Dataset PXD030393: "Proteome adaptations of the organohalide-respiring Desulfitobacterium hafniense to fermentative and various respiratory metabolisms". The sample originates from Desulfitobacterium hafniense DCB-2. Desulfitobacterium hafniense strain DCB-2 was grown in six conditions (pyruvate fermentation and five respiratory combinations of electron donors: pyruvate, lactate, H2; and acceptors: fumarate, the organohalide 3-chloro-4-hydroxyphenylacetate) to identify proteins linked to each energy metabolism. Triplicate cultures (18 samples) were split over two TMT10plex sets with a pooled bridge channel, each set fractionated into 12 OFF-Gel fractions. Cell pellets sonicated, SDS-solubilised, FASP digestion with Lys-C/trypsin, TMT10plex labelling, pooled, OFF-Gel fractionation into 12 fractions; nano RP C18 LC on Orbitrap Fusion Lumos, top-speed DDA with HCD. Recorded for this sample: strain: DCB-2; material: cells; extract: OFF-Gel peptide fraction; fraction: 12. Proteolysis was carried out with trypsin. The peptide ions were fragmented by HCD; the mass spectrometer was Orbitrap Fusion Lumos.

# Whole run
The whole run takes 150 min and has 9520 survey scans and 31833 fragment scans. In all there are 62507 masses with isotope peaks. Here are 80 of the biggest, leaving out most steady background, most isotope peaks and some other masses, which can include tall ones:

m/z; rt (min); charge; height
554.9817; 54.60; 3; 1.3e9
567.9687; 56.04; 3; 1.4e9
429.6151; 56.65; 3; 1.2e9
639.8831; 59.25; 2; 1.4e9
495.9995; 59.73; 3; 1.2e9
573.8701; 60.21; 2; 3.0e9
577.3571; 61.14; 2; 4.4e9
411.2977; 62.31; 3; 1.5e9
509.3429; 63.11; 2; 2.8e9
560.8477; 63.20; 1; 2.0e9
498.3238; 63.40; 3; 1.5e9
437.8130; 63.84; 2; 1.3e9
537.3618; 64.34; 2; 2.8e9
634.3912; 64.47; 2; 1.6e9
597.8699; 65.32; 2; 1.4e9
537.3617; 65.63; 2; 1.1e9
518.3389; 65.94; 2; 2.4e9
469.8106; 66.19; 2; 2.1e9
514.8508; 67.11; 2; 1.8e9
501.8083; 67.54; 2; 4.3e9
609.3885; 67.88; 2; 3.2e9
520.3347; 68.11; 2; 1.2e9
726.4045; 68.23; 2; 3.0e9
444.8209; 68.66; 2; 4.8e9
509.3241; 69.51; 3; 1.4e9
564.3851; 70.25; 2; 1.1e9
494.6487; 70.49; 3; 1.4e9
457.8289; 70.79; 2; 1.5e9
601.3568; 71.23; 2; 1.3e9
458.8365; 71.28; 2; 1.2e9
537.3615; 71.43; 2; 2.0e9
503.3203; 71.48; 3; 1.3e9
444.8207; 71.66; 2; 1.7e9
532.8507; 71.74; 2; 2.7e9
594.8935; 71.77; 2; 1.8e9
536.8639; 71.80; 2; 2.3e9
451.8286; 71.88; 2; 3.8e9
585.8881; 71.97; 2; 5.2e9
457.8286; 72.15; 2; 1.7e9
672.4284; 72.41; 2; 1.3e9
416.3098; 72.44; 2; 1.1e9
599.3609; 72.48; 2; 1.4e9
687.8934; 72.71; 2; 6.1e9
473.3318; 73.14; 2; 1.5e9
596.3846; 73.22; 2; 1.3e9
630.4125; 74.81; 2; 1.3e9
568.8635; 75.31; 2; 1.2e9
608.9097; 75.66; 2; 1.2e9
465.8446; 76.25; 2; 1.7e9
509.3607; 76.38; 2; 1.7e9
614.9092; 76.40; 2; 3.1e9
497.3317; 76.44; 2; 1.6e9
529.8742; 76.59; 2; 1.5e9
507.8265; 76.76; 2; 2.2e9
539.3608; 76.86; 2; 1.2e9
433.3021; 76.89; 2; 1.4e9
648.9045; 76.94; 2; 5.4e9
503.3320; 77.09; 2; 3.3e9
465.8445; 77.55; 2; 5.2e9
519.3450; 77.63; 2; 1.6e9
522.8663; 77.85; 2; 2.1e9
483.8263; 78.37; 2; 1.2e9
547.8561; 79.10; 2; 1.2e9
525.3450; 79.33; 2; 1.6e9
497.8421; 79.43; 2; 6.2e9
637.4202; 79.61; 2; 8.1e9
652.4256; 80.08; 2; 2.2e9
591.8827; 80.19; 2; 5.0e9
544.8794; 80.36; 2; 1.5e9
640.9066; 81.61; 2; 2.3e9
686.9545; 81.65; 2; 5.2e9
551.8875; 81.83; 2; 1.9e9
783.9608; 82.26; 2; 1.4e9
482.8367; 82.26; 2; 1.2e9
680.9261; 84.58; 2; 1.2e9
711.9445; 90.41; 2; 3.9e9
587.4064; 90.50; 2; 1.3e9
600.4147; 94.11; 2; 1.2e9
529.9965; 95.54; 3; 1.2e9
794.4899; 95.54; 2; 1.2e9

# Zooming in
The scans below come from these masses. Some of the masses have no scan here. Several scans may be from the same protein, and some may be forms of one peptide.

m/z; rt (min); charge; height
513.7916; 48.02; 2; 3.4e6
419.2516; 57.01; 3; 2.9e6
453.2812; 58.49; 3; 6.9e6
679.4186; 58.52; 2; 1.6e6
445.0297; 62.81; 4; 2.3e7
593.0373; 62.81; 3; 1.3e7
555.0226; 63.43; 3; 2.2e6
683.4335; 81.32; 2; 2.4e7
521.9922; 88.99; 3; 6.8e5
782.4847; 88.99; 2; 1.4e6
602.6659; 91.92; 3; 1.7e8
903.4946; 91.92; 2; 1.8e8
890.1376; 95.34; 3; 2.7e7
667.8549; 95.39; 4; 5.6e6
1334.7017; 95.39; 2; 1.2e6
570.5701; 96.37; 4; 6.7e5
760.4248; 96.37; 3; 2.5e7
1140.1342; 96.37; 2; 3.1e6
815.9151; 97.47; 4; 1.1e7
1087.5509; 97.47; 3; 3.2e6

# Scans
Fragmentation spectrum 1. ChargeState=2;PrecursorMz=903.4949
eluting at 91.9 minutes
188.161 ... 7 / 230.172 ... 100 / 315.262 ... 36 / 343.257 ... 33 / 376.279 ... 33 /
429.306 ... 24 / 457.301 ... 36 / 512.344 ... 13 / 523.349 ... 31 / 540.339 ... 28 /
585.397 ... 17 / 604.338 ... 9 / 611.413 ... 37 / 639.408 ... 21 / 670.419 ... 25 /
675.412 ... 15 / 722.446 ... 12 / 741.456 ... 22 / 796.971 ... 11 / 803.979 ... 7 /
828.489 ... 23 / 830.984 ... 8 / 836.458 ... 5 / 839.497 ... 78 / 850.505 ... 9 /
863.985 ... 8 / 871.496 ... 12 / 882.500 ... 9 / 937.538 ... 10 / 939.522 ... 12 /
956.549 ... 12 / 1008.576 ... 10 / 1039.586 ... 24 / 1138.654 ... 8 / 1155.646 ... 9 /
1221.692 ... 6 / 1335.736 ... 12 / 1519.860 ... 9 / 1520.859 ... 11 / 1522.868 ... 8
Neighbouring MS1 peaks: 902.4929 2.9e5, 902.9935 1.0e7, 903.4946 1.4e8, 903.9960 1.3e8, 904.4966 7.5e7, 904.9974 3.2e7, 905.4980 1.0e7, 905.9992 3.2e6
Best candidate: [+229.1629]-INM[+15.9949]VM[+15.9949]QSAFFK[+229.1629] [99%]
Protein: Pyruvate:ferredoxin oxidoreductase (Dhaf_0054, B8FY18)
Explained peaks: 230.172 whole tag; 457.301 b2; 315.262 a1; 376.279 y1; 343.257 b1; 523.349 y2; 540.339 b3-CH4SO; 670.419 y3; 429.306 a2; 1039.586 y7-CH4SO; 828.489 y5; 741.456 y4; 639.408 b4-CH4SO; 939.522 y6-NH3; 956.549 y6; 871.496 precursor-CH4SO 2+; 604.338 b3; 1138.654 y8-CH4SO

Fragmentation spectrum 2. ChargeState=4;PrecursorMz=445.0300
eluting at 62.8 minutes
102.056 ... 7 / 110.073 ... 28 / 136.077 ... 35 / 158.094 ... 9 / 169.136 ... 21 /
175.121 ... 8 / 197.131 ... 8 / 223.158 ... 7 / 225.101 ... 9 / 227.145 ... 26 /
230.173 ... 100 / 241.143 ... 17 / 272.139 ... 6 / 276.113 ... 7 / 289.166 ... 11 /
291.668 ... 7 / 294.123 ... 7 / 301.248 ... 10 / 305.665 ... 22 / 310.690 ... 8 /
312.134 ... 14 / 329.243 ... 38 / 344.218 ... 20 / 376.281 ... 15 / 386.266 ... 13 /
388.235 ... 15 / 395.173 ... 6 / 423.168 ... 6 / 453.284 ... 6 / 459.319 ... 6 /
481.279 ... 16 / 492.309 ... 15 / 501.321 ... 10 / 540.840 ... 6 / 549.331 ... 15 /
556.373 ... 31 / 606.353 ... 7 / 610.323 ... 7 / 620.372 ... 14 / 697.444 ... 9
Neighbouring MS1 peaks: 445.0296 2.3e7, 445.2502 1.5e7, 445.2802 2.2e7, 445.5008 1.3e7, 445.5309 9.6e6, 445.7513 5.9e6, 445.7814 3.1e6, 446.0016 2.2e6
Best candidate: [+229.1629]-NHEIK[+229.1629]PVIVGGR [99%]
Protein: Pyruvate:ferredoxin oxidoreductase (Dhaf_0054, B8FY18)
Explained peaks: 230.173 whole tag; 110.073 imm(H); 305.665 b3 2+; 344.218 b1; 241.143 b2 2+; 481.279 b2; 388.235 y4; 289.166 y3; 501.321 y5; 158.094 y1-NH3; 697.444 y7; 175.121 y1; 610.323 b3; 102.056 imm(E); 272.139 y3-NH3; 453.284 a2; 540.840 b5 2+

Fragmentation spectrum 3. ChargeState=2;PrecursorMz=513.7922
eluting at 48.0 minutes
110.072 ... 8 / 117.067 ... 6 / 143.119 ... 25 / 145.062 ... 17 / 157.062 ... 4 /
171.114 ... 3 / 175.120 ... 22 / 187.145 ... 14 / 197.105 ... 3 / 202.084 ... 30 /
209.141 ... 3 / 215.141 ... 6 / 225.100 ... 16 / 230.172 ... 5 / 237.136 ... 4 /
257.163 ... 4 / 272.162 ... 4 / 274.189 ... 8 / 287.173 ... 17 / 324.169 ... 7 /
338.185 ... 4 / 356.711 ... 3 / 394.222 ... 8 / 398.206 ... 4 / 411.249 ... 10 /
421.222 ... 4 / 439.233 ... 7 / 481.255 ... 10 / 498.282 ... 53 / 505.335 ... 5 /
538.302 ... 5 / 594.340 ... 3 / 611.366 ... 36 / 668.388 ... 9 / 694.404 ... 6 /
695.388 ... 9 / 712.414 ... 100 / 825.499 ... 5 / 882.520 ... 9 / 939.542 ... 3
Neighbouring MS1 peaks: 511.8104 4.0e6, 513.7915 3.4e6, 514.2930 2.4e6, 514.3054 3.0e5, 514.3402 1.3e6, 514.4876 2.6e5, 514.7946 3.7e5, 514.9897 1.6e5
Best candidate: SGGITISHVR [99%]
Protein: Pyruvate:ferredoxin oxidoreductase (Dhaf_0054, B8FY18)
Explained peaks: 712.414 y6; 498.282 y4; 611.366 y5; 202.084 b3; 143.119 internal-GI-CO; 175.120 y1; 145.062 b2; 225.100 internal-SH; 187.145 internal-IT-CO; 411.249 y3; 481.255 y4-NH3; 695.388 y6-NH3; 882.520 y8; 274.189 y2; 394.222 y3-NH3; 110.072 imm(H); 324.169 internal-SHV; 439.233 internal-TISH; 694.404 y6-H2O; 117.067 a2; 215.141 internal-IT; 825.499 y7; 398.206 b5-H2O; 272.162 internal-GIT; 237.136 internal-HV; 338.185 internal-ISH; 257.163 y2-NH3; 356.711 y6 2+; 197.105 internal-SH-CO; 939.542 y9; 209.141 internal-HV-CO; 594.340 y5-NH3; 171.114 internal-GI

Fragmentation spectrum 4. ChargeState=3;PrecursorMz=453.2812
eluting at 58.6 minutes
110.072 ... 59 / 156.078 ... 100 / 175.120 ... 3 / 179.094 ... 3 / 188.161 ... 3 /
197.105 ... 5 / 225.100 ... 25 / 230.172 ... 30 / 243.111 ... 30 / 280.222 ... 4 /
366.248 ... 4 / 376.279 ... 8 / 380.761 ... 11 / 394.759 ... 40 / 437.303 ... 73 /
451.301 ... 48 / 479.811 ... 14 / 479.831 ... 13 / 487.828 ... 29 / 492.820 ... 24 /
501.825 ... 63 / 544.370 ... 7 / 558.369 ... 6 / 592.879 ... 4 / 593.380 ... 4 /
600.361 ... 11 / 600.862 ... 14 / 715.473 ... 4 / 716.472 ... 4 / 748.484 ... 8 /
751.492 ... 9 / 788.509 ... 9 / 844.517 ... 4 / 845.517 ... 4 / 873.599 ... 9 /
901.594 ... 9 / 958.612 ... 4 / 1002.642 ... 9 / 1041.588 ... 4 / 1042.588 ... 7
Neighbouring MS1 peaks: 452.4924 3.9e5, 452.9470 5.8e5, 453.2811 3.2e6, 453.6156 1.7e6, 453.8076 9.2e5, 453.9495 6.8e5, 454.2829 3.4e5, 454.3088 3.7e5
Best candidate: [+229.1629]-K[+229.1629]SGGITISH [99%]
Protein: Pyruvate:ferredoxin oxidoreductase (Dhaf_0054, B8FY18)
Explained peaks: 156.078 y1; 501.825 b6 2+; 110.072 imm(H); 451.301 b5 2+; 394.759 b4 2+; 243.111 y2; 230.172 whole tag; 225.100 y2-H2O; 492.820 b6-H2O 2+; 901.594 b5; 788.509 b4; 873.599 a5; 1002.642 b6; 558.369 b7 2+; 593.380 b8-H2O 2+ iso1; 366.248 b3 2+; 592.879 b8-H2O 2+

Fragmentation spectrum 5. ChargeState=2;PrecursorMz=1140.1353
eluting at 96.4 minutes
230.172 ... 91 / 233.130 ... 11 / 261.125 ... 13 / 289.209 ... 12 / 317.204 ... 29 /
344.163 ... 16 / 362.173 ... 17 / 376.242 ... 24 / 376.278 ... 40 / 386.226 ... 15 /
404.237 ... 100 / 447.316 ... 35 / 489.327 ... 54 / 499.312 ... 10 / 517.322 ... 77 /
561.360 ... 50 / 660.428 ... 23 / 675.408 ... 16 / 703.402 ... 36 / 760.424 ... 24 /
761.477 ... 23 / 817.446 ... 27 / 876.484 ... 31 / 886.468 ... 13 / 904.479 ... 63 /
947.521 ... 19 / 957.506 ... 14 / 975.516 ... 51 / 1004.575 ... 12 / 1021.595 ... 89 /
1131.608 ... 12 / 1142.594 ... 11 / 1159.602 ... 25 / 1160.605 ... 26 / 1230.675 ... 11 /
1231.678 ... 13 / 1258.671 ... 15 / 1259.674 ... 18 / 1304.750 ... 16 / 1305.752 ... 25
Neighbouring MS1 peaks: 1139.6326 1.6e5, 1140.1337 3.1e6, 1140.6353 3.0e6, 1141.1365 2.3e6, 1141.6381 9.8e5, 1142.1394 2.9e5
Best candidate: [+229.1629]-SSIWGGSAPSVPYTVNAK[+229.1629] [99%]
Protein: Pyruvate:ferredoxin oxidoreductase (Dhaf_0054, B8FY18)
Explained peaks: 404.237 b2; 230.172 whole tag; 1021.595 y7; 517.322 b3; 904.479 b7; 489.327 a3; 975.516 b8; 561.360 y3; 376.278 y1; 703.402 b4; 447.316 y2; 876.484 a7; 317.204 b1; 817.446 b6; 1160.605 b10 iso1; 1159.602 b10; 1305.752 y10 iso1; 376.242 a2; 760.424 b5; 660.428 y4; 761.477 y5; 947.521 a8; 1259.674 b11 iso1; 362.173 internal-PYT; 344.163 internal-PYT-H2O; 1304.750 y10; 675.408 a4; 386.226 b2-H2O; 1258.671 b11; 957.506 b8-H2O; 886.468 b7-H2O; 261.125 internal-PY; 1231.678 a11 iso1; 289.209 a1; 1131.608 a10; 1004.575 y7-NH3; 233.130 internal-PY-CO; 1230.675 a11; 499.312 b3-H2O

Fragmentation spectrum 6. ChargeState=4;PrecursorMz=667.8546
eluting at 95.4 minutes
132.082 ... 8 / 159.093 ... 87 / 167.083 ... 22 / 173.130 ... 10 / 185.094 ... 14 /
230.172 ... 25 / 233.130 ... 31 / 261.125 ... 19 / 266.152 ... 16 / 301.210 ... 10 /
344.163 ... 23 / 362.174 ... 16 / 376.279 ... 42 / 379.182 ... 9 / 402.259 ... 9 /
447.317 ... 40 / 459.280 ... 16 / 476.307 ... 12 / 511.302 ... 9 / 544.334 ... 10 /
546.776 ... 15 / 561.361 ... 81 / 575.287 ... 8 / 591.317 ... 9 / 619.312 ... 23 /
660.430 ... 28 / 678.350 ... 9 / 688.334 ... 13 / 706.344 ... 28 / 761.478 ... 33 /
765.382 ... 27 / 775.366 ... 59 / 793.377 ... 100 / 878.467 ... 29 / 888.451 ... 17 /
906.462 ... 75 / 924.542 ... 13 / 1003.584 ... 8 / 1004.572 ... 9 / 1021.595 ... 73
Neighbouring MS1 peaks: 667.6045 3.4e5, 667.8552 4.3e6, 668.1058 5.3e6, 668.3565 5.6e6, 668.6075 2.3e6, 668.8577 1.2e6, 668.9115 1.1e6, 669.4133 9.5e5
Relative to scan 5, the neutral mass is about 389.13 Da heavier. The peaks in common include scan 5's y1, y2, y3, y4, y5 and y7. Shifted by that mass: that scan's b1 to 706.344 (b5 here), b2 to 793.377 (b6 here), b3 to 906.462 (b7 here).
Best candidate: [+229.1629]-ATGC[+57.0215]SSIWGGSAPSVPYTVNAK[+229.1629] [99%]
Protein: Pyruvate:ferredoxin oxidoreductase (Dhaf_0054, B8FY18)
Explained peaks: 793.377 b6; 159.093 imm(W); 561.361 y3; 906.462 b7; 1021.595 y7; 775.366 b6-H2O; 376.279 y1; 447.317 y2; 761.478 y5; 233.130 internal-PY-CO; 878.467 a7; 660.430 y4; 706.344 b5; 765.382 a6; 230.172 whole tag; 619.312 b4; 344.163 internal-PYT-H2O; 167.083 internal-PS-H2O; 261.125 internal-PY; 888.451 b7-H2O; 362.174 internal-PYT; 459.280 b3; 185.094 internal-PS; 924.542 y6; 688.334 b5-H2O; 544.334 y3-NH3; 301.210 b1; 402.259 b2; 1004.572 y7-NH3; 511.302 y7 2+; 591.317 a4; 678.350 a5; 1003.584 y7-H2O; 575.287 internal-PYTVN

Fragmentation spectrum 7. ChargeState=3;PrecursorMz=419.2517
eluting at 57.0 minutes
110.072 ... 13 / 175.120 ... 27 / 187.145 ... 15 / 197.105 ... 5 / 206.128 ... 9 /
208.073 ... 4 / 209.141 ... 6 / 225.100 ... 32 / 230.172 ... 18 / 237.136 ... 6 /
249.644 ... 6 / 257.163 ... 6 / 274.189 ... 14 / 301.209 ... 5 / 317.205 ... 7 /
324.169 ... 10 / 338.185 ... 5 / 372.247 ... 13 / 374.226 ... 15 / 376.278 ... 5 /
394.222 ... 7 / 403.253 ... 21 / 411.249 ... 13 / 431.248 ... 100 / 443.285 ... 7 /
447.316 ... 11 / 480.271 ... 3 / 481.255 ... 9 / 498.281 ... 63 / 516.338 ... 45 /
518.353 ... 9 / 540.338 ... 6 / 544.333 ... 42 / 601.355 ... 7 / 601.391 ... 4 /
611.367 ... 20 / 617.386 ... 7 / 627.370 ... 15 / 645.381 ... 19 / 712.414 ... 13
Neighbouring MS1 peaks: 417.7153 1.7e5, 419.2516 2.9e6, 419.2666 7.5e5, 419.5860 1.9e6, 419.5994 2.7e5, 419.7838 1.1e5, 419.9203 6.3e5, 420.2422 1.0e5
Relative to scan 3, this peptide measures about 229.16 Da heavier. The peaks in common include that scan's y1, y2, y3, y4, y5 and y6. Shifted by that mass: scan 3's b2 to 374.226, b3 to 431.248.
Best candidate: [+229.1629]-SGGITISHVR [99%]
Protein: Pyruvate:ferredoxin oxidoreductase (Dhaf_0054, B8FY18)
Explained peaks: 431.248 b3; 498.281 y4; 516.338 a4; 544.333 b4; 225.100 internal-SH; 175.120 y1; 403.253 a3; 611.367 y5; 645.381 b5; 230.172 whole tag; 627.370 b5-H2O; 374.226 b2; 274.189 y2; 411.249 y3; 712.414 y6; 110.072 imm(H); 324.169 internal-SHV; 206.128 y3 2+; 481.255 y4-NH3; 617.386 a5; 394.222 y3-NH3; 317.205 b1; 237.136 internal-HV; 209.141 internal-HV-CO; 257.163 y2-NH3; 249.644 y4 2+; 338.185 internal-ISH; 197.105 internal-SH-CO; 480.271 y4-H2O

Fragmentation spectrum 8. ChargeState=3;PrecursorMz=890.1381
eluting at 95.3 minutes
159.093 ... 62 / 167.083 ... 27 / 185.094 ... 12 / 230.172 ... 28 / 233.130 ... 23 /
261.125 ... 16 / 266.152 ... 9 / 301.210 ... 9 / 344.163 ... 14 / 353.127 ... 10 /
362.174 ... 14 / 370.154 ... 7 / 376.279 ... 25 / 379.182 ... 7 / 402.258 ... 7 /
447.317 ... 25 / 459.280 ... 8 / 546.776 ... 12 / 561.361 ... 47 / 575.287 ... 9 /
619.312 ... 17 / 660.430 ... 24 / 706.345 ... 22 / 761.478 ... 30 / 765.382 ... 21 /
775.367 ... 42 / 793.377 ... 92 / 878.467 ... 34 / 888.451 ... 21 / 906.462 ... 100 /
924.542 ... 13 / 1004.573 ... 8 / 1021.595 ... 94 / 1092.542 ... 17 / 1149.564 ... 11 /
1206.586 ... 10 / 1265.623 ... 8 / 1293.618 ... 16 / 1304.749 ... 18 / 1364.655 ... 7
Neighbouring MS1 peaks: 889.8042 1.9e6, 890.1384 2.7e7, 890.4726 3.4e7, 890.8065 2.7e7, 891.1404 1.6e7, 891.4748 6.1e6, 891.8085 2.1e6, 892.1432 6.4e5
Same neutral mass as scan 6, at another charge and at about the same time. Recurring here: scan 6's b7, y1, y2, y3, y4, y5, y6 and y7.
Best candidate: [+229.1629]-ATGC[+57.0215]SSIWGGSAPSVPYTVNAK[+229.1629] [99%]
Protein: Pyruvate:ferredoxin oxidoreductase (Dhaf_0054, B8FY18)
Explained peaks: 906.462 b7; 1021.595 y7; 793.377 b6; 159.093 imm(W); 561.361 y3; 775.367 b6-H2O; 878.467 a7; 761.478 y5; 230.172 whole tag; 167.083 internal-PS-H2O; 376.279 y1; 447.317 y2; 660.430 y4; 233.130 internal-PY-CO; 706.345 b5; 765.382 a6; 888.451 b7-H2O; 1304.749 y10; 619.312 b4; 1092.542 b8; 1293.618 b11; 261.125 internal-PY; 362.174 internal-PYT; 344.163 internal-PYT-H2O; 924.542 y6; 185.094 internal-PS; 1149.564 b9; 1206.586 b10; 575.287 internal-PYTVN; 301.210 b1; 1265.623 a11; 1004.573 y7-NH3; 459.280 b3; 402.258 b2; 1364.655 b12

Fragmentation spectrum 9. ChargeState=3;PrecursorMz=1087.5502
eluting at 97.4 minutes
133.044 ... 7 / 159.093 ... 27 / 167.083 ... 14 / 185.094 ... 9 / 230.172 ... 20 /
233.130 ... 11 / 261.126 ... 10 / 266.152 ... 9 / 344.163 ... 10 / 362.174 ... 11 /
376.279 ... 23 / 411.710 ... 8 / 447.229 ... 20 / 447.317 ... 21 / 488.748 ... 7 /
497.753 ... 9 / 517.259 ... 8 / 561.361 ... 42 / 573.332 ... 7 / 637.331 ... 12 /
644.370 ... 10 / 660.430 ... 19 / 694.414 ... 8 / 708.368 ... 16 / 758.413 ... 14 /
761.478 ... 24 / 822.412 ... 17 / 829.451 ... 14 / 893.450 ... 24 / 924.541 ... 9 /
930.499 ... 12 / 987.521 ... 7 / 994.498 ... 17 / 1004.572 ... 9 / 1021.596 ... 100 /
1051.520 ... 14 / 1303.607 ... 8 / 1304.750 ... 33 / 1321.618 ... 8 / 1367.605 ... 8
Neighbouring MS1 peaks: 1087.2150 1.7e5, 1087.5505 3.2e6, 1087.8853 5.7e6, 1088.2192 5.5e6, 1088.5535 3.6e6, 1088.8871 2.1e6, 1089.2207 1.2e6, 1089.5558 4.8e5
Compared with scan 8, this peptide measures about 592.24 Da heavier. The peaks in common include scan 8's y1, y2, y3, y4, y5, y6, y7 and y10. Moved by the same mass: that scan's b1 to 893.450 (b6 here), b2 to 994.498 (b7 here), b3 to 1051.520 (b8 here).
Best candidate: [+229.1629]-M[+15.9949]M[+15.9949]IANATGC[+57.0215]SSIWGGSAPSVPYTVNAK[+229.1629] [99%]
Protein: Pyruvate:ferredoxin oxidoreductase (Dhaf_0054, B8FY18)
Explained peaks: 1021.596 y7; 561.361 y3; 1304.750 y10; 159.093 imm(W); 893.450 b6; 761.478 y5; 376.279 y1; 447.317 y2; 230.172 whole tag; 447.229 internal-SVPY; 660.430 y4; 994.498 b7; 822.412 b5; 708.368 b4; 829.451 b6-CH4SO; 167.083 internal-PS-H2O; 1051.520 b8; 758.413 b5-CH4SO; 930.499 b7-CH4SO; 637.331 b3; 233.130 internal-PY-CO; 362.174 internal-PYT; 644.370 y10-NH3 2+; 344.163 internal-PYT-H2O; 261.126 internal-PY; 924.541 y6; 185.094 internal-PS; 1004.572 y7-NH3; 1321.618 b11-CH4SO; 1367.605 b11-H2O; 573.332 b3-CH4SO; 987.521 b8-CH4SO; 133.044 imm(C(cam))

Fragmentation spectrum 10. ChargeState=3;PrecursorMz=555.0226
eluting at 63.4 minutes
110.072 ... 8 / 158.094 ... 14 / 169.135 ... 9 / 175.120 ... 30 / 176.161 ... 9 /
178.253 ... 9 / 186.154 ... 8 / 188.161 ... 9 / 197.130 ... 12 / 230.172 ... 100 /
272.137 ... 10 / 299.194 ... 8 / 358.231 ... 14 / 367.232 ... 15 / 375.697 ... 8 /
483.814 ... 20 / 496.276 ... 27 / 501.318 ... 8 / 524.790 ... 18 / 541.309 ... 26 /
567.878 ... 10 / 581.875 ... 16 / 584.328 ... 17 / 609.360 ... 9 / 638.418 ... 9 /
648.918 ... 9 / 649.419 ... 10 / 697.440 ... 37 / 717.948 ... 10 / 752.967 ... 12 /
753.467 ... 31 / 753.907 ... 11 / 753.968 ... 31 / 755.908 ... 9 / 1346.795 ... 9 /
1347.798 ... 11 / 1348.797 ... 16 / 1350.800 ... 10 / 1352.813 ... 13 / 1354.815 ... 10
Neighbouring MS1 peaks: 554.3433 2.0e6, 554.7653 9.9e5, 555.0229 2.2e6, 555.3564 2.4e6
Compared with scan 2, the neutral mass is about 114.04 Da lighter. Recurring here: that scan's y1, y5 and y7. Moved by the same mass, divided by the ion's charge: scan 2's b2 to 367.232 (b1 here), b3 to 496.276 (b2 here), b5 2+ to 483.814 (b4 2+ here).
Best candidate: [+229.1629]-HEIK[+229.1629]PVIVGGR [99%]
Protein: Pyruvate:ferredoxin oxidoreductase (Dhaf_0054, B8FY18)
Explained peaks: 230.172 whole tag; 697.440 y7; 175.120 y1; 496.276 b2; 483.814 b4 2+; 581.875 b6 2+; 367.232 b1; 158.094 y1-NH3; 649.419 y10 2+ iso1; 272.137 y3-NH3; 609.360 b3; 638.418 b7 2+; 648.918 y10 2+; 501.318 y5; 110.072 imm(H)

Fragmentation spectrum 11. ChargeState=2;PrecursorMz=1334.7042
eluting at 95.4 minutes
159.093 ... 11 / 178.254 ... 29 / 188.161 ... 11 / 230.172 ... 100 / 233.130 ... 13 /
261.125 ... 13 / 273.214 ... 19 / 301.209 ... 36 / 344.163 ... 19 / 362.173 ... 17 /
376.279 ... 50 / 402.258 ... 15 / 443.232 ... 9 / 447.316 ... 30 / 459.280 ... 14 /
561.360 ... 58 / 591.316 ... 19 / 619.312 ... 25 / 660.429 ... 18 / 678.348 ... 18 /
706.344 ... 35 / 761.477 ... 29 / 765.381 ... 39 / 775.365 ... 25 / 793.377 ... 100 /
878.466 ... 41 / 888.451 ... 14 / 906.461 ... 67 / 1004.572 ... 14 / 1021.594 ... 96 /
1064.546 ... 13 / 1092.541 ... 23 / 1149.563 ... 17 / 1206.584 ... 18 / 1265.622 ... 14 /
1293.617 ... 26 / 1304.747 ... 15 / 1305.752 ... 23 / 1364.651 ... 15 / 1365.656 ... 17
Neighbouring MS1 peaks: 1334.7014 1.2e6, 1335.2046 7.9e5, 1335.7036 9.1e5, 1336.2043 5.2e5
Same neutral mass as scan 8, in a different charge state and at about the same time. The peaks in common include that scan's b12, y1, y2, y3, y4, y5, y7 and y10.
Best candidate: [+229.1629]-ATGC[+57.0215]SSIWGGSAPSVPYTVNAK[+229.1629] [99%]
Protein: Pyruvate:ferredoxin oxidoreductase (Dhaf_0054, B8FY18)
Explained peaks: 230.172 whole tag; 793.377 b6; 1021.594 y7; 906.461 b7; 561.360 y3; 376.279 y1; 878.466 a7; 765.381 a6; 301.209 b1; 706.344 b5; 447.316 y2; 761.477 y5; 1293.617 b11; 775.365 b6-H2O; 619.312 b4; 1092.541 b8; 1305.752 y10 iso1; 273.214 a1; 591.316 a4; 344.163 internal-PYT-H2O; 1206.584 b10; 660.429 y4; 678.348 a5; 1365.656 b12 iso1; 362.173 internal-PYT; 1149.563 b9; 1304.747 y10; 1364.651 b12; 402.258 b2; 1004.572 y7-NH3; 888.451 b7-H2O; 1265.622 a11; 459.280 b3; 233.130 internal-PY-CO; 261.125 internal-PY; 1064.546 a8; 159.093 imm(W)

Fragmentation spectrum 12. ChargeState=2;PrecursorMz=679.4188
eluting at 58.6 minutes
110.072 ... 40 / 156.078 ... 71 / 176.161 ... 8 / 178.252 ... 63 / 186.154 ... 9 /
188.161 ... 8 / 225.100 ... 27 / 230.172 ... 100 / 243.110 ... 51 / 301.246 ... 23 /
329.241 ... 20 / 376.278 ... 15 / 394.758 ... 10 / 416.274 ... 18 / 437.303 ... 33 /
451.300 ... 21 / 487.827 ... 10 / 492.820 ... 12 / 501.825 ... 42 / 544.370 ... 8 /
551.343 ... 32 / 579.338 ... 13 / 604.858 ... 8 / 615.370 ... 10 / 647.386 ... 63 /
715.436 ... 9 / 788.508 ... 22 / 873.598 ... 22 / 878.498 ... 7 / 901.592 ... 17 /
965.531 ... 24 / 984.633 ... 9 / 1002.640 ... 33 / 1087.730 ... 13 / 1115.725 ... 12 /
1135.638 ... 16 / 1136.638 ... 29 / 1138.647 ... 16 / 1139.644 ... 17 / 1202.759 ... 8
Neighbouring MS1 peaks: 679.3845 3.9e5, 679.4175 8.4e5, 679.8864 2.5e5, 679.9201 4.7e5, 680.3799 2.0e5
Same neutral mass as scan 4, in a different charge state and at about the same time. The peaks in common include that scan's b4, b4 2+, b5, b5 2+, b6, b6 2+, y1 and y2.
Best candidate: [+229.1629]-K[+229.1629]SGGITISH [99%]
Protein: Pyruvate:ferredoxin oxidoreductase (Dhaf_0054, B8FY18)
Explained peaks: 230.172 whole tag; 156.078 y1; 243.110 y2; 501.825 b6 2+; 110.072 imm(H); 1002.640 b6; 225.100 y2-H2O; 873.598 a5; 788.508 b4; 451.300 b5 2+; 901.592 b5; 1087.730 a7; 492.820 b6-H2O 2+; 1115.725 b7; 394.758 b4 2+; 984.633 b6-H2O; 1202.759 b8

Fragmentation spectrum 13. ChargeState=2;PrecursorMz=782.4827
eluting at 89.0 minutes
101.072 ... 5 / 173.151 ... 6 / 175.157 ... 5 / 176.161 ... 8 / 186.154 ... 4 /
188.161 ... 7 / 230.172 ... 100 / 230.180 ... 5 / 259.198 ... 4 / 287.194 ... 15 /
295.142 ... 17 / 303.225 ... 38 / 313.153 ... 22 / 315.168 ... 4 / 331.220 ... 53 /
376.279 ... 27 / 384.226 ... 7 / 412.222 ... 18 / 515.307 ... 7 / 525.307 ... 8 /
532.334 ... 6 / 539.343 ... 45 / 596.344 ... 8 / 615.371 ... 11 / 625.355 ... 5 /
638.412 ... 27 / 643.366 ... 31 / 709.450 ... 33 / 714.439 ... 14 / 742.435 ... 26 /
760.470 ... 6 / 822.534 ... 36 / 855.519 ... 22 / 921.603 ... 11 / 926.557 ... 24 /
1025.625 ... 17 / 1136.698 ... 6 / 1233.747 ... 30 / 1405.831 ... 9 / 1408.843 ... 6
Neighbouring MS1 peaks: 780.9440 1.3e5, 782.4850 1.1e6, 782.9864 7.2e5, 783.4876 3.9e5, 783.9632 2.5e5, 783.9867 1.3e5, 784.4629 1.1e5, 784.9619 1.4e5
Best candidate: [+229.1629]-TPSQVLAVYK[+229.1629] [99%]
Protein: Pyruvate:ferredoxin oxidoreductase (Dhaf_0054, B8FY18)
Explained peaks: 230.172 whole tag; 331.220 b1; 539.343 y2; 303.225 a1; 822.534 y5; 709.450 y4; 643.366 b4; 1233.747 y9; 376.279 y1; 638.412 y3; 742.435 b5; 926.557 b7; 855.519 b6; 313.153 internal-PSQ; 412.222 internal-PSQV; 1025.625 b8; 295.142 internal-PSQ-H2O; 714.439 a5; 615.371 a4; 921.603 y6; 596.344 internal-PSQVLA; 525.307 internal-PSQVL; 515.307 b3; 1136.698 y8; 625.355 b4-H2O; 101.072 imm(Q); 315.168 internal-SQV

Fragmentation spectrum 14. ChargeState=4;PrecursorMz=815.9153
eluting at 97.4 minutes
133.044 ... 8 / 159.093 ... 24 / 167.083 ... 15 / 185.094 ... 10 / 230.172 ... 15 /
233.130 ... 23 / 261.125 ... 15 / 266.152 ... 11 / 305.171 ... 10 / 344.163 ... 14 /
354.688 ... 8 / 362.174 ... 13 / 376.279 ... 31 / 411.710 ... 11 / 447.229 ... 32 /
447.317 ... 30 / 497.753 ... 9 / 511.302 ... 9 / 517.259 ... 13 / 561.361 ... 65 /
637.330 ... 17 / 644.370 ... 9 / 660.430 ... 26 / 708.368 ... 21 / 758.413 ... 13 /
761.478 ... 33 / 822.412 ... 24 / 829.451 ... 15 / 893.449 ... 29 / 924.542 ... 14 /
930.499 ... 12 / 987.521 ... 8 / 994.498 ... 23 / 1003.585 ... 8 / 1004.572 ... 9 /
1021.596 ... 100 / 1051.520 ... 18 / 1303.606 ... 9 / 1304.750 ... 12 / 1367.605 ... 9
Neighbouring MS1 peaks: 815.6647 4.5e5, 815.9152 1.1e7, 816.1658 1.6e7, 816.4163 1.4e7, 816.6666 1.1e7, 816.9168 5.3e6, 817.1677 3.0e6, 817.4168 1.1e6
The same neutral mass as scan 9, at another charge and at about the same time. Recurring here: that scan's y1, y2, y3, y4, y5, y6, y7 and y10.
Best candidate: [+229.1629]-M[+15.9949]M[+15.9949]IANATGC[+57.0215]SSIWGGSAPSVPYTVNAK[+229.1629] [99%]
Protein: Pyruvate:ferredoxin oxidoreductase (Dhaf_0054, B8FY18)
Explained peaks: 1021.596 y7; 561.361 y3; 761.478 y5; 447.229 internal-SVPY; 376.279 y1; 447.317 y2; 893.449 b6; 660.430 y4; 159.093 imm(W); 822.412 b5; 994.498 b7; 233.130 internal-PY-CO; 708.368 b4; 1051.520 b8; 637.330 b3; 167.083 internal-PS-H2O; 230.172 whole tag; 829.451 b6-CH4SO; 261.125 internal-PY; 344.163 internal-PYT-H2O; 924.542 y6; 758.413 b5-CH4SO; 362.174 internal-PYT; 1304.750 y10; 930.499 b7-CH4SO; 185.094 internal-PS; 644.370 y10-NH3 2+; 1367.605 b11-H2O; 1004.572 y7-NH3; 511.302 y7 2+; 987.521 b8-CH4SO; 1003.585 y7-H2O; 133.044 imm(C(cam))

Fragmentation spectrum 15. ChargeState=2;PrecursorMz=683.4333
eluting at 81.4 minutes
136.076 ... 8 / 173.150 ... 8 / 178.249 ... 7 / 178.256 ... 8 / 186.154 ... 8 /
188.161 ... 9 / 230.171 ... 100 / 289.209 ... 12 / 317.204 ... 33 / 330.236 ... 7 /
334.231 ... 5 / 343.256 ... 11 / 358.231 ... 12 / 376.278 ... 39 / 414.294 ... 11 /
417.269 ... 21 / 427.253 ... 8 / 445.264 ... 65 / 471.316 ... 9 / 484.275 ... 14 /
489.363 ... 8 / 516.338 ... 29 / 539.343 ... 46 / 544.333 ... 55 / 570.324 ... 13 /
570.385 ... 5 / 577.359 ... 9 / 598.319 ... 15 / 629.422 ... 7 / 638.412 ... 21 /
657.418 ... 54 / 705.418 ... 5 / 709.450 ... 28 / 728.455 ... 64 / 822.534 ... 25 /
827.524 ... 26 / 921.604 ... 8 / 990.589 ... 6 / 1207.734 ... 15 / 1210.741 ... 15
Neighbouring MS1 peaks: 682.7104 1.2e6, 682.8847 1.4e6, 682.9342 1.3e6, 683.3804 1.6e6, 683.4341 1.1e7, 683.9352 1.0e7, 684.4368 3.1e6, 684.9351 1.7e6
Against scan 13, the neutral mass is about 198.10 Da lighter. Shared peaks include that scan's y1, y2, y3, y4, y5 and y6. Moved by the same mass: scan 13's b3 to 317.204 (b1 here), b4 to 445.264 (b2 here), b5 to 544.333 (b3 here), b6 to 657.418 (b4 here), b7 to 728.455 (b5 here).
Best candidate: [+229.1629]-SQVLAVYK[+229.1629] [99%]
Protein: Pyruvate:ferredoxin oxidoreductase (Dhaf_0054, B8FY18)
Explained peaks: 230.171 whole tag; 445.264 b2; 728.455 b5; 544.333 b3; 657.418 b4; 539.343 y2; 376.278 y1; 317.204 b1; 516.338 a3; 709.450 y4; 827.524 b6; 822.534 y5; 417.269 a2; 638.412 y3; 289.209 a1; 427.253 b2-H2O; 921.604 y6; 136.076 imm(Y); 629.422 a4; 990.589 b7

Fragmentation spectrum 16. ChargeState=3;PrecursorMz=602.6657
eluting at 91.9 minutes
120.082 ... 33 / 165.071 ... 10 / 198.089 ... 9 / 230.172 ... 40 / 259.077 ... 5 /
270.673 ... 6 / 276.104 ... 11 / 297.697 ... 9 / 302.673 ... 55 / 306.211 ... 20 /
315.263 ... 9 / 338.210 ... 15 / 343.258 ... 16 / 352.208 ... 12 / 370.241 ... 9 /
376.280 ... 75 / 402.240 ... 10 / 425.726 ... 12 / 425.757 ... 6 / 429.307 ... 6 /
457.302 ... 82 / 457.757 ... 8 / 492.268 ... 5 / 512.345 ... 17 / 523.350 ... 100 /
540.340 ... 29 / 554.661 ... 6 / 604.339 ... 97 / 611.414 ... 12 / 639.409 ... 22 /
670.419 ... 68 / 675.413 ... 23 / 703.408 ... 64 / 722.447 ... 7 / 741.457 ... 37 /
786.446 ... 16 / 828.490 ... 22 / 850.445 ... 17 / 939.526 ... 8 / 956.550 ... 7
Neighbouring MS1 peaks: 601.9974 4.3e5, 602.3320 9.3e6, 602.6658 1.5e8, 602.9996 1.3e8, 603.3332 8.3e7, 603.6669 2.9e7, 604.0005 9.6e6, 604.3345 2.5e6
Same neutral mass as scan 1, in a different charge state and at about the same time. Shared peaks include scan 1's b2, b3, y1, y2, y3, y4, y5 and y6.
Best candidate: [+229.1629]-INM[+15.9949]VM[+15.9949]QSAFFK[+229.1629] [99%]
Protein: Pyruvate:ferredoxin oxidoreductase (Dhaf_0054, B8FY18)
Explained peaks: 523.350 y2; 604.339 b3; 457.302 b2; 376.280 y1; 670.419 y3; 703.408 b4; 230.172 whole tag; 741.457 y4; 120.082 imm(F); 540.340 b3-CH4SO; 675.413 a4; 828.490 y5; 639.409 b4-CH4SO; 850.445 b5; 786.446 b5-CH4SO; 343.258 b1; 276.104 internal-M[+15.9949]Q; 315.263 a1; 939.526 y6-NH3; 956.550 y6; 429.307 a2

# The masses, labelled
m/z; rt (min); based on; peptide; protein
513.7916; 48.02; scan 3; SGGITISHVR; Pyruvate:ferredoxin oxidoreductase (B8FY18)
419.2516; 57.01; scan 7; [+229.1629]-SGGITISHVR; Pyruvate:ferredoxin oxidoreductase (B8FY18)
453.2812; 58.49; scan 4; [+229.1629]-K[+229.1629]SGGITISH; Pyruvate:ferredoxin oxidoreductase (B8FY18)
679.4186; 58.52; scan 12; [+229.1629]-K[+229.1629]SGGITISH; Pyruvate:ferredoxin oxidoreductase (B8FY18)
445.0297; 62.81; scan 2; [+229.1629]-NHEIK[+229.1629]PVIVGGR; Pyruvate:ferredoxin oxidoreductase (B8FY18)
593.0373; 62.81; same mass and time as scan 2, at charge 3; [+229.1629]-NHEIK[+229.1629]PVIVGGR; Pyruvate:ferredoxin oxidoreductase (B8FY18)
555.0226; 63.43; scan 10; [+229.1629]-HEIK[+229.1629]PVIVGGR; Pyruvate:ferredoxin oxidoreductase (B8FY18)
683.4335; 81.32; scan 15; [+229.1629]-SQVLAVYK[+229.1629]; Pyruvate:ferredoxin oxidoreductase (B8FY18)
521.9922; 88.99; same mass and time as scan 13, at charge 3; [+229.1629]-TPSQVLAVYK[+229.1629]; Pyruvate:ferredoxin oxidoreductase (B8FY18)
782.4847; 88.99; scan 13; [+229.1629]-TPSQVLAVYK[+229.1629]; Pyruvate:ferredoxin oxidoreductase (B8FY18)
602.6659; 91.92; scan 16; [+229.1629]-INM[+15.9949]VM[+15.9949]QSAFFK[+229.1629]; Pyruvate:ferredoxin oxidoreductase (B8FY18)
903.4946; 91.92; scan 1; [+229.1629]-INM[+15.9949]VM[+15.9949]QSAFFK[+229.1629]; Pyruvate:ferredoxin oxidoreductase (B8FY18)
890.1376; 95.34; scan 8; [+229.1629]-ATGC[+57.0215]SSIWGGSAPSVPYTVNAK[+229.1629]; Pyruvate:ferredoxin oxidoreductase (B8FY18)
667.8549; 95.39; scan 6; [+229.1629]-ATGC[+57.0215]SSIWGGSAPSVPYTVNAK[+229.1629]; Pyruvate:ferredoxin oxidoreductase (B8FY18)
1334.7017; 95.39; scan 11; [+229.1629]-ATGC[+57.0215]SSIWGGSAPSVPYTVNAK[+229.1629]; Pyruvate:ferredoxin oxidoreductase (B8FY18)
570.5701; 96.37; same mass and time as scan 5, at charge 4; [+229.1629]-SSIWGGSAPSVPYTVNAK[+229.1629]; Pyruvate:ferredoxin oxidoreductase (B8FY18)
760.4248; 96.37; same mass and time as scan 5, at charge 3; [+229.1629]-SSIWGGSAPSVPYTVNAK[+229.1629]; Pyruvate:ferredoxin oxidoreductase (B8FY18)
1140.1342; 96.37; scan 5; [+229.1629]-SSIWGGSAPSVPYTVNAK[+229.1629]; Pyruvate:ferredoxin oxidoreductase (B8FY18)
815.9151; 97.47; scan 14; [+229.1629]-M[+15.9949]M[+15.9949]IANATGC[+57.0215]SSIWGGSAPSVPYTVNAK[+229.1629]; Pyruvate:ferredoxin oxidoreductase (B8FY18)
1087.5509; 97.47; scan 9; [+229.1629]-M[+15.9949]M[+15.9949]IANATGC[+57.0215]SSIWGGSAPSVPYTVNAK[+229.1629]; Pyruvate:ferredoxin oxidoreductase (B8FY18)

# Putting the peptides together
- Scans 1, 2, 3, 4, 5, 6, 7, 8, 9, 10, 11, 12, 13, 14, 15 and 16: 10 peptides of Pyruvate:ferredoxin oxidoreductase (Dhaf_0054, B8FY18). These scans cover residues 349-360, 369-378, 457-467, 556-566 and 834-860 of its 1176 residues.